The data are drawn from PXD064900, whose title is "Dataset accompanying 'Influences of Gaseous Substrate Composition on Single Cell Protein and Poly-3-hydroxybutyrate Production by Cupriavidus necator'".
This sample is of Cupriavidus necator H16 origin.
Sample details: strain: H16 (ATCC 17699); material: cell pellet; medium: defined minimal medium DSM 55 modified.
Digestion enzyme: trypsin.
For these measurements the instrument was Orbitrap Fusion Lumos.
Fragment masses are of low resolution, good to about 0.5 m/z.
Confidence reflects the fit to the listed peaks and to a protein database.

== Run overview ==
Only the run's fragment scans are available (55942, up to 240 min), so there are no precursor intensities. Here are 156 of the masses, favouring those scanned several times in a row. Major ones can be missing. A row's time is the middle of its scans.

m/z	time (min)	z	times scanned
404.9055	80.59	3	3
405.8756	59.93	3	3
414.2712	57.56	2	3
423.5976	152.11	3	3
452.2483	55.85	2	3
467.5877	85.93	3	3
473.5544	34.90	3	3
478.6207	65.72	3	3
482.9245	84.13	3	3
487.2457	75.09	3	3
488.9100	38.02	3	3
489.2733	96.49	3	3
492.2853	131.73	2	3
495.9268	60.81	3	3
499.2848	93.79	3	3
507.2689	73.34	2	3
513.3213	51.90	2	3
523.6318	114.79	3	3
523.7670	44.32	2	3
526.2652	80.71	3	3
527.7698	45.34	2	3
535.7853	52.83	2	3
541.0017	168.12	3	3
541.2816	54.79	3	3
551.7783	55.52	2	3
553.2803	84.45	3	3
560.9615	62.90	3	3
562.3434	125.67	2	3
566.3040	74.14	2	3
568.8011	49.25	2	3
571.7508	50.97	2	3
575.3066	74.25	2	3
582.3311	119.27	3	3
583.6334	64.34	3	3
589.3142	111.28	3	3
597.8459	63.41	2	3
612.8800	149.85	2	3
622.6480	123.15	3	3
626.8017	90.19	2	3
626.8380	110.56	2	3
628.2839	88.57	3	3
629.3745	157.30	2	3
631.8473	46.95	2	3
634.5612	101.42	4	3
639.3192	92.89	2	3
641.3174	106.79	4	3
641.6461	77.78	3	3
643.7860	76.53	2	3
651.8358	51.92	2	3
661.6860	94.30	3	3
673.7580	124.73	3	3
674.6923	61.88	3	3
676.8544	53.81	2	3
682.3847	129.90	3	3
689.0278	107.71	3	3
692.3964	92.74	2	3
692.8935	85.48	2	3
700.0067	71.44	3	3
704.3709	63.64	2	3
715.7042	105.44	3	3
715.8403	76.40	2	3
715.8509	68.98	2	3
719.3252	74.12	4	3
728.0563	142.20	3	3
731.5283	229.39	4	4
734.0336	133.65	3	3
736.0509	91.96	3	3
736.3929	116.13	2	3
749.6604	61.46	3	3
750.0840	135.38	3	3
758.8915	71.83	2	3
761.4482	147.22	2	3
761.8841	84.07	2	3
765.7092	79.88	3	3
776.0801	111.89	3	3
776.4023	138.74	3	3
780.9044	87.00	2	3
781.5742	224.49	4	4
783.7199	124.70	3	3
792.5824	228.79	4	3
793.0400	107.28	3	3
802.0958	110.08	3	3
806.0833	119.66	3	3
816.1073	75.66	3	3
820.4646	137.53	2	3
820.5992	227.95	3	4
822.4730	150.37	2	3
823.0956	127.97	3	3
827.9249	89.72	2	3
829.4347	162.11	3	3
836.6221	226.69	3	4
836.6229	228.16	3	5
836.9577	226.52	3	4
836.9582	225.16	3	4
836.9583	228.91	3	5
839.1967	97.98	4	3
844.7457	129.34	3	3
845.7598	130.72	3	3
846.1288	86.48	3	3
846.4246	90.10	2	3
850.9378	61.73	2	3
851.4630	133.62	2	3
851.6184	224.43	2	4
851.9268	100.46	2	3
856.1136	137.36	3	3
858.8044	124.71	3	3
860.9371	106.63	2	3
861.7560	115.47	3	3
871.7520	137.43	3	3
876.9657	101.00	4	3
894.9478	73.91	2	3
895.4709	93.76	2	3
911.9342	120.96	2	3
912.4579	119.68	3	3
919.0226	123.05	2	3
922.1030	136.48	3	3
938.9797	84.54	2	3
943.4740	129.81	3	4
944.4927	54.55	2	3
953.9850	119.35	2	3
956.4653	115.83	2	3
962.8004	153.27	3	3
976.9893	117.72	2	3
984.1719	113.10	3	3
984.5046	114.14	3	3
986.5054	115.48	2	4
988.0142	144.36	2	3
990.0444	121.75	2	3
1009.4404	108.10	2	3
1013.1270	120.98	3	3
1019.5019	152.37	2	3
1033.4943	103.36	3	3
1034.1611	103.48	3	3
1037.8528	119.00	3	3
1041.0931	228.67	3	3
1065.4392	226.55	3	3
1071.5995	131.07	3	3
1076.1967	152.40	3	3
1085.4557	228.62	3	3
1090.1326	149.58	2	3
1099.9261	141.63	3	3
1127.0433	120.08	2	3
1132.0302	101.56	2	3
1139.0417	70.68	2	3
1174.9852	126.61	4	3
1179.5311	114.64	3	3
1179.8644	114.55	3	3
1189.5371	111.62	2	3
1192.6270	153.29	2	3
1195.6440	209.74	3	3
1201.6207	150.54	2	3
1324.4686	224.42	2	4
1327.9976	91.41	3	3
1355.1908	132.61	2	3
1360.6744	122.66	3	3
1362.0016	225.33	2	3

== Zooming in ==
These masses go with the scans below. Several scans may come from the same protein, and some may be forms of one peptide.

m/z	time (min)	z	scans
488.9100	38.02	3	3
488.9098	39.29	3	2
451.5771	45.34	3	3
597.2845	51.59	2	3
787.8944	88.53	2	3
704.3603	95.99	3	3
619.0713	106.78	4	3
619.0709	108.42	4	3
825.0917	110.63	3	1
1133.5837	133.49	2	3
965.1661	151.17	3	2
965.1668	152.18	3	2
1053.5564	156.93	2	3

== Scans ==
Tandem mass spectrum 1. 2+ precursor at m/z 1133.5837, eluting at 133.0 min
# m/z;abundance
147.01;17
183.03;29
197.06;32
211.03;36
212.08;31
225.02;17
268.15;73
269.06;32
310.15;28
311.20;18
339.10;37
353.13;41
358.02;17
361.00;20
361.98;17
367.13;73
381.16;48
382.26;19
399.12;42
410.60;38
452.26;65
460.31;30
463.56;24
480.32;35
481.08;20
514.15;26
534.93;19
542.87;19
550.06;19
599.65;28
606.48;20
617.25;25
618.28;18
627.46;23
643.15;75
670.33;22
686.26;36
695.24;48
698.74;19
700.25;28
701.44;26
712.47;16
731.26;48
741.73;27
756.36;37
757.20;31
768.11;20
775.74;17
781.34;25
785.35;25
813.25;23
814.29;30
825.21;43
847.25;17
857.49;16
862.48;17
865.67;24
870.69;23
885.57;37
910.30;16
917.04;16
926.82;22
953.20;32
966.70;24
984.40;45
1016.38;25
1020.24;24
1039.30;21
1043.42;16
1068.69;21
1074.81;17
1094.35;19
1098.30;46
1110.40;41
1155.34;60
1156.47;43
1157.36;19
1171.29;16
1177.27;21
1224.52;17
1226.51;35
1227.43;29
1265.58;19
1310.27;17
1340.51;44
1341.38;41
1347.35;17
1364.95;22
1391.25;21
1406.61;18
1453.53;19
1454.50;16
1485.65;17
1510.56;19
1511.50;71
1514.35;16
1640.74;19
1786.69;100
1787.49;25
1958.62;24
Top hit: IPVAVFEGINAGDSDYSAVITK
Conf.: near certain, 99%
Protein: ABC-type transporter, periplasmic component: HAAT family (livK1, Q0K8G3)
Assigned peaks: 1786.69 (y(17)), 1155.34 (y(11)), 381.16 (b(4)), 1098.30 (y(10)), 1340.51 (y(13)), 1156.47 (y(11) M+1), 353.13 (a(4)), 1341.38 (y(13) M+1), 756.36 (b(7)), 211.03 (b(2)), 1226.51 (y(12)), 480.32 (b(5)), 460.31 (y(4)), 1227.43 (y(12) M+1), 183.03 (a(2)), 310.15 (b(3)), 514.15 (y(5)-NH3), 1787.49 (y(17) M+1), 785.35 (a(8)), 781.34 (y(7)), 813.25 (b(8)), 361.00 (y(3)), 1265.58 (b(13)-H2O), 1453.53 (y(14)), 1510.56 (y(15)), 618.28 (y(6)), 1485.65 (b(15)), 147.01 (y(1)), 1454.50 (y(14) M+1)

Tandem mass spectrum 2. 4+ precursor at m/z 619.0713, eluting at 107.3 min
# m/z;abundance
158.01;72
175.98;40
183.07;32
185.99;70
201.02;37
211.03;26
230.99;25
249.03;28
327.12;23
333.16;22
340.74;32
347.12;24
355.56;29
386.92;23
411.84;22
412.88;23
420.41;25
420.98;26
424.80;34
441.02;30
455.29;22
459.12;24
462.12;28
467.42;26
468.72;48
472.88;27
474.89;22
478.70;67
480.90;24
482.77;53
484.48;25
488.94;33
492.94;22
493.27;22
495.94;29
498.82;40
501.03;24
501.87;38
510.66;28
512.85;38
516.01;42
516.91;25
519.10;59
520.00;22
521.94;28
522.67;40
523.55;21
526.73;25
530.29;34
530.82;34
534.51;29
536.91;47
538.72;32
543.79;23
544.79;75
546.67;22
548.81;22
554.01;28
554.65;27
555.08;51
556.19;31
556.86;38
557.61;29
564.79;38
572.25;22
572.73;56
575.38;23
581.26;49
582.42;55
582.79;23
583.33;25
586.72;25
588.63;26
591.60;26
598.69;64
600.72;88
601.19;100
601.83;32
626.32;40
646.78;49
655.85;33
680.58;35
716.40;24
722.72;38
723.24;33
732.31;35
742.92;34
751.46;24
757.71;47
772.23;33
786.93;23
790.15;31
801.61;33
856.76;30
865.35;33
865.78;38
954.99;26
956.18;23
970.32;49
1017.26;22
Top hit: NAFTTPIGKVEYDDKGDLKSFK
Conf.: very likely, 90%
Protein: ABC-type transporter, periplasmic component: HAAT family (livK1, Q0K8G3)
Assigned peaks: 158.01 (a(2)), 185.99 (b(2)), 970.32 (y(17)++), 722.72 (y(12)++), 865.35 (y(15)++), 333.16 (b(3))

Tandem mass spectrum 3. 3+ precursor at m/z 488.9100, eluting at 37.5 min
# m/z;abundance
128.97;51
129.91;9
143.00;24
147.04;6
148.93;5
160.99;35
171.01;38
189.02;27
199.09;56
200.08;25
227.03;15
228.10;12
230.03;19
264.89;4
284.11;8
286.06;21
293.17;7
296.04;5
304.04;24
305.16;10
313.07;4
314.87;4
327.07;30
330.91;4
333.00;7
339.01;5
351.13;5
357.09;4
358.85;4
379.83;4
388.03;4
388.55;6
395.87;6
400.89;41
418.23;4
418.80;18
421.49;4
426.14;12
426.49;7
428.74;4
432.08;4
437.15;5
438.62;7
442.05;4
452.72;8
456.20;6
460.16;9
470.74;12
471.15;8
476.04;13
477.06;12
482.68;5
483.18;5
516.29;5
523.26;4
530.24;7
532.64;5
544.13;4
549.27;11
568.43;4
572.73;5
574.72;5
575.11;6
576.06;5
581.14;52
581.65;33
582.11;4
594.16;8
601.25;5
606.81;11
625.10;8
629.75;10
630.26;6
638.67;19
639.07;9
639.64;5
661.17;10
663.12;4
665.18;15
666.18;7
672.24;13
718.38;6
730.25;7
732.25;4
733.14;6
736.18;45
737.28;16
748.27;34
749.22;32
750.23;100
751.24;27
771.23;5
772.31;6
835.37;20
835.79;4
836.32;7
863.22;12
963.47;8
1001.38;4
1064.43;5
Top hit: STDPTKVAAYM(+15.99)HK
Conf.: near certain, 99%
Protein: ABC-type transporter, periplasmic component: HAAT family (livK1, Q0K8G3)
Assigned peaks: 581.14 (y(10)++), 128.97 (y(1)-H2O), 736.18 (y(6)), 400.89 (b(8)++), 171.01 (b(2)-H2O), 160.99 (a(2)), 189.02 (b(2)), 304.04 (b(3)), 286.06 (b(3)-H2O), 835.37 (y(7)), 638.67 (y(11)++), 737.28 (y(6) M+1), 665.18 (y(5)), 426.14 (y(11)+++), 629.75 (y(11)-H2O++), 460.16 (y(12)+++), 963.47 (y(8)), 284.11 (y(2)), 594.16 (y(4)), 666.18 (y(5) M+1), 147.04 (y(1)), 630.26 (b(6)), 1064.43 (y(9)), 418.23 (y(7)++)

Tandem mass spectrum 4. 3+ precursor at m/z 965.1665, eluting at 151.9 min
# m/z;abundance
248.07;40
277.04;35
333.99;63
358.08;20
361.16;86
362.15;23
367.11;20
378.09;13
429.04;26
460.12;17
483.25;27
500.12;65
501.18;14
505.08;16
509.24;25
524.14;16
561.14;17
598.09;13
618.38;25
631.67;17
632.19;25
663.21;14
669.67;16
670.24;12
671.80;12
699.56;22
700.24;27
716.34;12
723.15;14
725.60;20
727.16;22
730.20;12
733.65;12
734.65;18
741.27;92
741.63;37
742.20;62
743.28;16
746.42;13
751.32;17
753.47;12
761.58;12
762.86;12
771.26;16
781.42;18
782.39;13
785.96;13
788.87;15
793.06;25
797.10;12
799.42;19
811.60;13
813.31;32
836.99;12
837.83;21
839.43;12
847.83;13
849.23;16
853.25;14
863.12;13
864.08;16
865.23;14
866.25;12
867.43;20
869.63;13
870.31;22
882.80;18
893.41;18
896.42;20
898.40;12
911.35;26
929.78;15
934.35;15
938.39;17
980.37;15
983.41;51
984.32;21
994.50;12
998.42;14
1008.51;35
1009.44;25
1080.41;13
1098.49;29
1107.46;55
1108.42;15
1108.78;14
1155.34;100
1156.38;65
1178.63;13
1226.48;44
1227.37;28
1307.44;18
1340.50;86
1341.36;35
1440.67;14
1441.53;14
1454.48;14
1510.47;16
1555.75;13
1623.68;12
Compared with scan 1, the neutral mass is about 627.32 Da heavier. Recurring here: scan 1's y(3), y(4), y(6), y(7), y(10), y(11), y(12) and y(13). Shifted by that mass: scan 1's b(4) to 1008.51 (b(10) here), b(5) to 1107.46 (b(11) here), b(8) to 1440.67 (b(14) here).
Top hit: DLEAAKIPVAVFEGINAGDSDYSAVITK
Conf.: near certain, 99%
Protein: ABC-type transporter, periplasmic component: HAAT family (livK1, Q0K8G3)
Assigned peaks: 1155.34 (y(11)), 741.27 (b(7)), 1340.50 (y(13)), 361.16 (y(3)), 1156.38 (y(11) M+1), 500.12 (b(5)), 1107.46 (b(11)), 983.41 (y(9)), 1226.48 (y(12)), 248.07 (y(2)), 1341.36 (y(13) M+1), 1008.51 (b(10)), 1098.49 (y(10)), 1227.37 (y(12) M+1), 429.04 (b(4)), 1009.44 (b(10) M+1), 618.38 (y(6)), 362.15 (y(3) M+1), 984.32 (y(9) M+1), 358.08 (b(3)), 896.42 (y(8)), 781.42 (y(7)), 460.12 (y(4)), 1108.42 (b(11) M+1), 1441.53 (b(14) M+1), 501.18 (b(5) M+1), 1440.67 (b(14)), 1080.41 (y(10)-H2O), 898.40 (b(18)++)

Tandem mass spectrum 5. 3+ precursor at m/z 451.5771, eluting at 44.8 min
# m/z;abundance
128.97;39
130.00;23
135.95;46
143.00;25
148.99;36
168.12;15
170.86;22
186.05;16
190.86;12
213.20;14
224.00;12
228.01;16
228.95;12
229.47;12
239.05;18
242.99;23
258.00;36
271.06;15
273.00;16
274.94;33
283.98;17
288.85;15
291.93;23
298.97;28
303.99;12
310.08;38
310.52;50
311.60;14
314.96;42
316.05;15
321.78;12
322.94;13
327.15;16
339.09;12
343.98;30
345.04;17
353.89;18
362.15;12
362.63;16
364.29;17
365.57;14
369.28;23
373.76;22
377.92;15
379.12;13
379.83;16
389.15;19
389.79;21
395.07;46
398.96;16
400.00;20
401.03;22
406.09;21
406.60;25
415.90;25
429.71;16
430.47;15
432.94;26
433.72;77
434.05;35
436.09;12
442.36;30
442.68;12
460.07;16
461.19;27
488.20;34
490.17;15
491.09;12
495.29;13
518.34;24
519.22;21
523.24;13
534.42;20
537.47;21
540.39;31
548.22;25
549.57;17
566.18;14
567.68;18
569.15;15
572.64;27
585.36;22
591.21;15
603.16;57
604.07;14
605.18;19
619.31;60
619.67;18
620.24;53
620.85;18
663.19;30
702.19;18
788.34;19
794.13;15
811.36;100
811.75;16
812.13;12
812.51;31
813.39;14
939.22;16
Top hit: QSYGQGIASSVKK
Conf.: near certain, 99%
Protein: ABC-type transporter, periplasmic component: HAAT family (livK1, Q0K8G3)
Assigned peaks: 619.31 (y(6)), 310.52 (y(6)++), 395.07 (y(8)++), 135.95 (immonium Y), 128.97 (y(1)-H2O), 488.20 (y(10)++), 274.94 (y(2)), 461.19 (y(4)), 548.22 (y(5)), 569.15 (y(11)++), 490.17 (b(10)++), 436.09 (b(4))

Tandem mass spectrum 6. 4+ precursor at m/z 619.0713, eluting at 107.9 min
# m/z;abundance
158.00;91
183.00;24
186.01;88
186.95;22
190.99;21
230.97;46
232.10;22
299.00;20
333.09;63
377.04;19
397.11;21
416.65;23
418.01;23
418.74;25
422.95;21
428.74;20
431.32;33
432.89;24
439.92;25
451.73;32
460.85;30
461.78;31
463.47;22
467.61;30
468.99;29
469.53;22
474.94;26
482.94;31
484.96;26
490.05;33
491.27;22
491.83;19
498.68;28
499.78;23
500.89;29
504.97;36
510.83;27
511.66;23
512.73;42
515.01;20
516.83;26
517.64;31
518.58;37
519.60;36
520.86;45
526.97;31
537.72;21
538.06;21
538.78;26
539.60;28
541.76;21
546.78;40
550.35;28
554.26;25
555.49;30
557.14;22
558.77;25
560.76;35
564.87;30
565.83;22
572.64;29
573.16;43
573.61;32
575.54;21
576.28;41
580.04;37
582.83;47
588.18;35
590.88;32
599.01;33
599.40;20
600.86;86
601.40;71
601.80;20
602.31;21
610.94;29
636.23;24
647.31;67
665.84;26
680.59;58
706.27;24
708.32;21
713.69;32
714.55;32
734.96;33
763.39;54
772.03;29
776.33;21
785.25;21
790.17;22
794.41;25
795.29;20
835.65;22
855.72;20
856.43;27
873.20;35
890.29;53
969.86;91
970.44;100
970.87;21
Same precursor as scan 2. Shared peaks include scan 2's b(2), b(3) and y(17)++.
Top hit: NAFTTPIGKVEYDDKGDLKSFK
Conf.: very likely, 95%
Protein: ABC-type transporter, periplasmic component: HAAT family (livK1, Q0K8G3)
Assigned peaks: 970.44 (y(17)++), 158.00 (a(2)), 186.01 (b(2)), 647.31 (y(17)+++), 333.09 (b(3)), 580.04 (b(11)++), 794.41 (y(7)), 776.33 (b(14)++ or y(7)-H2O)

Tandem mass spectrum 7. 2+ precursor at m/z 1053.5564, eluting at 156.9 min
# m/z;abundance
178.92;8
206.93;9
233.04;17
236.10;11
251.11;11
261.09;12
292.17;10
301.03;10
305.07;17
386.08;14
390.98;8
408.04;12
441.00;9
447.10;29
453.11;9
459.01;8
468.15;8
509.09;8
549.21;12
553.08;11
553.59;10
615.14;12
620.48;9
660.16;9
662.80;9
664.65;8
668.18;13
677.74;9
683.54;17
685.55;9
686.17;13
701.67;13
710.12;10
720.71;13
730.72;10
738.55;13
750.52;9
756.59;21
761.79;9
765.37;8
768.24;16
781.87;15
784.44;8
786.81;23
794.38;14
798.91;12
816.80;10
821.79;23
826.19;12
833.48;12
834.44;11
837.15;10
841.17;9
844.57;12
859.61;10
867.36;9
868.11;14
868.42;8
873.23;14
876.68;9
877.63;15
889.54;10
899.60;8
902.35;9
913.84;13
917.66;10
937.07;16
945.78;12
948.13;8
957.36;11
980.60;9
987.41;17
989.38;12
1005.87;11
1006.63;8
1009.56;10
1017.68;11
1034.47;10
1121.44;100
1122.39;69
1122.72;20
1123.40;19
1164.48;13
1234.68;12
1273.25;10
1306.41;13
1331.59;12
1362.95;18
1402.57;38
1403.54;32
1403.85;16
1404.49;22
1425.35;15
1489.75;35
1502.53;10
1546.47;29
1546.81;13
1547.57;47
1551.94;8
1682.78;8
Top hit: M(+15.99)LADLGSPALPFGTVAGFIGR
Conf.: near certain, 99%
Protein: Phosphoglycolate phosphatase, plasmid (cbbZP, P40853)
Assigned peaks: 1121.44 (y(11)), 1122.39 (y(11) M+1), 1402.57 (y(14)), 1489.75 (y(15)), 1403.54 (y(14) M+1), 447.10 (b(4)), 233.04 (a(2)), 1546.81 (y(16)), 686.17 (b(7)-H2O), 549.21 (y(5)), 1234.68 (y(12)), 261.09 (b(2))

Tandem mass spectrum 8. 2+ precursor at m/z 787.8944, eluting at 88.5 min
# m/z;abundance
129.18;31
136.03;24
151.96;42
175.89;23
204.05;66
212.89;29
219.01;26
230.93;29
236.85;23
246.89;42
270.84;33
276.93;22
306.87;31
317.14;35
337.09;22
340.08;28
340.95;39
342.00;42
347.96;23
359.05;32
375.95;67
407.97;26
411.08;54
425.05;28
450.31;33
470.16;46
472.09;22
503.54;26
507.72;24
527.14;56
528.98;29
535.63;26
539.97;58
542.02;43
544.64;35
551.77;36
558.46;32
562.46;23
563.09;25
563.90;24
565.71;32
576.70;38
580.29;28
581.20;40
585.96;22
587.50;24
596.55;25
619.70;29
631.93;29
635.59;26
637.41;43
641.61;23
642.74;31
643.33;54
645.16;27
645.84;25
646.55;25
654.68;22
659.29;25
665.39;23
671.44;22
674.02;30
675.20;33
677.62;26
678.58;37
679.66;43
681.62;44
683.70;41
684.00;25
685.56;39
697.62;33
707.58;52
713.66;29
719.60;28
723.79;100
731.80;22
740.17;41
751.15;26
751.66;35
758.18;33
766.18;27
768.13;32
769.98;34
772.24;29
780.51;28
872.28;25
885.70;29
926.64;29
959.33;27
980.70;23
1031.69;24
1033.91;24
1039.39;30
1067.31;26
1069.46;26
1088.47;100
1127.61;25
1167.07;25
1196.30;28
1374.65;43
Top hit: DDQQGPAAAQYIIGK
Conf.: near certain, 99%
Protein: ABC-type transporter, periplasmic component: HAAT family (livK1, Q0K8G3)
Assigned peaks: 1088.47 (y(11)), 204.05 (y(2)), 527.14 (b(5)-NH3), 470.16 (b(4)-NH3), 342.00 (b(3)-NH3), 317.14 (y(3)), 359.05 (b(3)), 129.18 (y(1)-H2O), 230.93 (b(2)), 1127.61 (b(11)-H2O), 136.03 (immonium Y), 1031.69 (y(10))

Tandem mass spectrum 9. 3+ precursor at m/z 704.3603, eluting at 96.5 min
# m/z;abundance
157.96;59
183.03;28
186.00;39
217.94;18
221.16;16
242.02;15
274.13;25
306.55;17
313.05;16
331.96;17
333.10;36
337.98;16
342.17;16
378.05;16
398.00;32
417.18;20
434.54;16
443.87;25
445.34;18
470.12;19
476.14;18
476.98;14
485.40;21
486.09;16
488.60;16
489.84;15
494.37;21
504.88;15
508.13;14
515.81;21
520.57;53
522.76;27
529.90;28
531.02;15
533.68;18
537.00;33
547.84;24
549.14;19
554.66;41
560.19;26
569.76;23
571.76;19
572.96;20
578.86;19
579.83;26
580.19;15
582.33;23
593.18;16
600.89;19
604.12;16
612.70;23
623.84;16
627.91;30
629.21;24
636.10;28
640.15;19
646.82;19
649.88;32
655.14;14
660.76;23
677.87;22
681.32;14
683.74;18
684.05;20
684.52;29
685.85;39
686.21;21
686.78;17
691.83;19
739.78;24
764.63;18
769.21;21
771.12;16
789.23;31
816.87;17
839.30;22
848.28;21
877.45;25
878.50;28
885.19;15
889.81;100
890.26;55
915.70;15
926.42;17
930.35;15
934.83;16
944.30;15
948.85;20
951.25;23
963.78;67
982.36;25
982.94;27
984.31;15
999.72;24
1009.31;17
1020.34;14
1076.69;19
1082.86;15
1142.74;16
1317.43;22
Compared with scan 2, this peptide measures about 362.20 Da lighter. The peaks in common include scan 2's b(2) and b(3). Shifted by that mass, divided by the ion's charge: scan 2's y(15)++ to 684.05 (y(12)++ here), y(17)++ to 789.23 (y(14)++ here).
Top hit: NAFTTPIGKVEYDDKGDLK
Conf.: near certain, 99%
Protein: ABC-type transporter, periplasmic component: HAAT family (livK1, Q0K8G3)
Assigned peaks: 889.81 (y(16)++), 963.78 (y(17)++), 157.96 (a(2)), 186.00 (b(2)), 333.10 (b(3)), 789.23 (y(14)++), 982.94 (b(18)++), 560.19 (y(5)), 579.83 (b(11)++ or b(16)+++), 839.30 (y(15)++), 684.05 (y(12)++), 926.42 (b(17)++), 930.35 (b(9))

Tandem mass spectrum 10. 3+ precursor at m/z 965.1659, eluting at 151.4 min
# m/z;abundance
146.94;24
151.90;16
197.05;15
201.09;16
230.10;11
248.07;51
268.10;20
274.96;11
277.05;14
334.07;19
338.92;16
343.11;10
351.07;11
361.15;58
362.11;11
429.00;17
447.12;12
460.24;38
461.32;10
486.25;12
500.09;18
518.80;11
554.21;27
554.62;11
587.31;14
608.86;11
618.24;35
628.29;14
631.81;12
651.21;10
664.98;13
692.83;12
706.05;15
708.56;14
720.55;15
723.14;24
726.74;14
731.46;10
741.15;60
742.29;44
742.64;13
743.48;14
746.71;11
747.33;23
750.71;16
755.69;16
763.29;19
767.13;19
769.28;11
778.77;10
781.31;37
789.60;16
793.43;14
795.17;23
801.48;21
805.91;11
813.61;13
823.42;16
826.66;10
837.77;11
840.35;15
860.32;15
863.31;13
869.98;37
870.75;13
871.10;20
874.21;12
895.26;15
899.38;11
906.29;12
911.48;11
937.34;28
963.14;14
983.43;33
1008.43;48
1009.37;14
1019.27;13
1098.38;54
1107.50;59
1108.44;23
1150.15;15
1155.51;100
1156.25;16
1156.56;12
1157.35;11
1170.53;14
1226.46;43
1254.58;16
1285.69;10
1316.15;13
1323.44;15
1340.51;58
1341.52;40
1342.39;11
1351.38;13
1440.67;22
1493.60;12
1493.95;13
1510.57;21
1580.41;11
Same precursor as scan 4. Recurring here: that scan's y(4), y(6), y(7), y(9), y(10), y(11), y(12) and y(13).
Top hit: DLEAAKIPVAVFEGINAGDSDYSAVITK
Conf.: near certain, 99%
Protein: ABC-type transporter, periplasmic component: HAAT family (livK1, Q0K8G3)
Assigned peaks: 1155.51 (y(11)), 741.15 (b(7)), 1107.50 (b(11)), 1340.51 (y(13)), 361.15 (y(3)), 1098.38 (y(10)), 248.07 (y(2)), 1008.43 (b(10)), 1226.46 (y(12)), 1341.52 (y(13) M+1), 460.24 (y(4)), 781.31 (y(7)), 869.98 (b(17)++), 618.24 (y(6)), 983.43 (y(9)), 937.34 (b(9)), 554.21 (b(11)++), 146.94 (y(1)), 1108.44 (b(11) M+1), 1440.67 (b(14)), 1510.57 (y(15)), 763.29 (y(7)-H2O), 500.09 (b(5)), 429.00 (b(4)), 755.69 (y(15)++), 1254.58 (b(12)), 1323.44 (y(13)-NH3 or b(26)++), 1009.37 (b(10) M+1), 628.29 (b(6)), 1493.60 (y(15)-NH3), 362.11 (y(3) M+1), 461.32 (y(4) M+1), 343.11 (y(3)-H2O)

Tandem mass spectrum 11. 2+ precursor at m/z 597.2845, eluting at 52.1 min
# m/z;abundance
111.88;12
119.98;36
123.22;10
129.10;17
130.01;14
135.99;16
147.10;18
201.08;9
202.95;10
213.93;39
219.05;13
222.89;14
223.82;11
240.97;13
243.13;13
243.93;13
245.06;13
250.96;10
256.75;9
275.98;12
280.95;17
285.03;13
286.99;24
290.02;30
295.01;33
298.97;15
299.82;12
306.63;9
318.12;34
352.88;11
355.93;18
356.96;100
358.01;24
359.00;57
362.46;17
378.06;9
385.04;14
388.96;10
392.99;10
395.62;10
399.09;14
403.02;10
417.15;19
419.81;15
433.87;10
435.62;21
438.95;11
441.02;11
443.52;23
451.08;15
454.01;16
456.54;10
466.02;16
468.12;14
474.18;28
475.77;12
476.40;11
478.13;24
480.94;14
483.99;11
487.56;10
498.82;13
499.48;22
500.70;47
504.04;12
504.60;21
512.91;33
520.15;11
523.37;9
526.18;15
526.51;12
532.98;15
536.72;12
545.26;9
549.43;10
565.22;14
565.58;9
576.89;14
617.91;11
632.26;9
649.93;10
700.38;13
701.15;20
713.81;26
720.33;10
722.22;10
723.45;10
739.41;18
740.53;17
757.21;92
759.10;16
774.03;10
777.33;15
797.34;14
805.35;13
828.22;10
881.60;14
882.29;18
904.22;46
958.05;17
Top hit: AAFM(+15.99)GPEGVGNK
Conf.: near certain, 99%
Protein: ABC-type transporter, periplasmic component: HAAT family (livK1, Q0K8G3)
Assigned peaks: 757.21 (y(8)), 904.22 (y(9)), 119.98 (immonium F), 318.12 (y(3)), 290.02 (b(3)), 474.18 (y(5)), 417.15 (y(4)), 147.10 (y(1)), 777.33 (b(8))

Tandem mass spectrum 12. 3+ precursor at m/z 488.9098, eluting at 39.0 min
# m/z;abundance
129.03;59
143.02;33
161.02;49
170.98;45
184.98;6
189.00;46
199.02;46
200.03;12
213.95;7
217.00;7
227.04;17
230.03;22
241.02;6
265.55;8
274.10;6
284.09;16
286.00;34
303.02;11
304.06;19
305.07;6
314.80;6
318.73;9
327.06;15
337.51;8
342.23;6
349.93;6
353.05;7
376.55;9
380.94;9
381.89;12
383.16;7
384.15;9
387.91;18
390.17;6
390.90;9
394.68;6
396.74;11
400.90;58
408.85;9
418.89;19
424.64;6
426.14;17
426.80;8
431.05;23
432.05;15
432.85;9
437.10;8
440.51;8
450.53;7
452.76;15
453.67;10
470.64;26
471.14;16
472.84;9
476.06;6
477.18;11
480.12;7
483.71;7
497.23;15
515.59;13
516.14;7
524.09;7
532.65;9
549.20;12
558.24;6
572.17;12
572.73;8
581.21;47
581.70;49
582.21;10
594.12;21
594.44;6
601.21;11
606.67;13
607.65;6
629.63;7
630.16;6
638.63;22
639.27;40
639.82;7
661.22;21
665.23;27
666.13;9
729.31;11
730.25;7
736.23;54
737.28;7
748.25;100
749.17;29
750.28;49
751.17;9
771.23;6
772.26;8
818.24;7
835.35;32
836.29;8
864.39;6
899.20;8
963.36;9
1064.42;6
Same precursor as scan 3, but 2 min later. Shared peaks include scan 3's b(8)++, y(2), y(4), y(5), y(6), y(7), y(8) and y(9).
Top hit: STDPTKVAAYM(+15.99)HK
Conf.: near certain, 99%
Protein: ABC-type transporter, periplasmic component: HAAT family (livK1, Q0K8G3)
Assigned peaks: 129.03 (y(1)-H2O), 400.90 (b(8)++), 736.23 (y(6)), 161.02 (a(2)), 581.70 (y(10)++), 189.00 (b(2)), 170.98 (b(2)-H2O), 639.27 (y(11)++), 286.00 (b(3)-H2O), 835.35 (y(7)), 665.23 (y(5)), 431.05 (y(3)), 594.12 (y(4)), 304.06 (b(3)), 284.09 (y(2)), 729.31 (b(7)), 963.36 (y(8)), 532.65 (y(9)++), 666.13 (y(5) M+1), 836.29 (y(7) M+1), 737.28 (y(6) M+1), 383.16 (b(4)-H2O), 630.16 (b(6)), 1064.42 (y(9))

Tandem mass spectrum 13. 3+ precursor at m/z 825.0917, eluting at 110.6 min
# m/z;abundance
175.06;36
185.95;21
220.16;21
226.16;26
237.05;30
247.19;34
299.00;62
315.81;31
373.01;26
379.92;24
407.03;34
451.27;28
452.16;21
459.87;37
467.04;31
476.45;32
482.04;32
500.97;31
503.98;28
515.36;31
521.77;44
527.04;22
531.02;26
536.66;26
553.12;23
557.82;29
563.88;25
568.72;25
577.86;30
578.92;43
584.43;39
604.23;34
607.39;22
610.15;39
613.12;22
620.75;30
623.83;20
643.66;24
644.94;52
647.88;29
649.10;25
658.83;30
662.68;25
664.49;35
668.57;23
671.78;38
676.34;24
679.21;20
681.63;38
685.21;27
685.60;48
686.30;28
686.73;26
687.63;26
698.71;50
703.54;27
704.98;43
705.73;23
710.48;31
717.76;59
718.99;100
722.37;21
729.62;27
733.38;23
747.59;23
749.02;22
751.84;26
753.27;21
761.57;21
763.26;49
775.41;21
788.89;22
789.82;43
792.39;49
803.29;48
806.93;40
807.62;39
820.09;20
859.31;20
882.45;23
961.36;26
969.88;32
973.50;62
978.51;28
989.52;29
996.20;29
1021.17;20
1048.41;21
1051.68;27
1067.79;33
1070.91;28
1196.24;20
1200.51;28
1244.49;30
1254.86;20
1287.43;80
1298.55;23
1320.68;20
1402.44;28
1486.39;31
Top hit: NAFTTPIGKVEYDDKGDLKSFK
Conf.: very likely, 85%
Not ruled out: none of these - long shot, 15%
Protein: ABC-type transporter, periplasmic component: HAAT family (livK1, Q0K8G3)
Assigned peaks: 718.99 (b(13)++), 698.71 (b(19)+++), 969.88 (y(17)++), 515.36 (b(10)++ or y(13)+++), 658.83 (y(11)++), 185.95 (b(2))

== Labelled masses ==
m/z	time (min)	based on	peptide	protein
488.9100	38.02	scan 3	STDPTKVAAYM(+15.99)HK	livK1
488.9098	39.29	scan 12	STDPTKVAAYM(+15.99)HK	livK1
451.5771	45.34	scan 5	QSYGQGIASSVKK	livK1
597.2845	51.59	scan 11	AAFM(+15.99)GPEGVGNK	livK1
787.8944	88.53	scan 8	DDQQGPAAAQYIIGK	livK1
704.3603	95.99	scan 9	NAFTTPIGKVEYDDKGDLK	livK1
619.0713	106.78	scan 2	NAFTTPIGKVEYDDKGDLKSFK	livK1
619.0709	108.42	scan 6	NAFTTPIGKVEYDDKGDLKSFK	livK1
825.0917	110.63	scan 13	NAFTTPIGKVEYDDKGDLKSFK	livK1
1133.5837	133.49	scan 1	IPVAVFEGINAGDSDYSAVITK	livK1
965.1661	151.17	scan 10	DLEAAKIPVAVFEGINAGDSDYSAVITK	livK1
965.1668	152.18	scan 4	DLEAAKIPVAVFEGINAGDSDYSAVITK	livK1
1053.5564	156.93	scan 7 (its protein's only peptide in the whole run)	M(+15.99)LADLGSPALPFGTVAGFIGR	cbbZP (rests on one peptide)

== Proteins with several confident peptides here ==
- Scans 1, 2, 3, 4, 5, 6, 8, 9, 10, 11, 12 and 13: 8 peptides of ABC-type transporter, periplasmic component: HAAT family (livK1, Q0K8G3). These scans cover residues 146-160, 173-213, 245-256 and 321-355 of its 371 residues.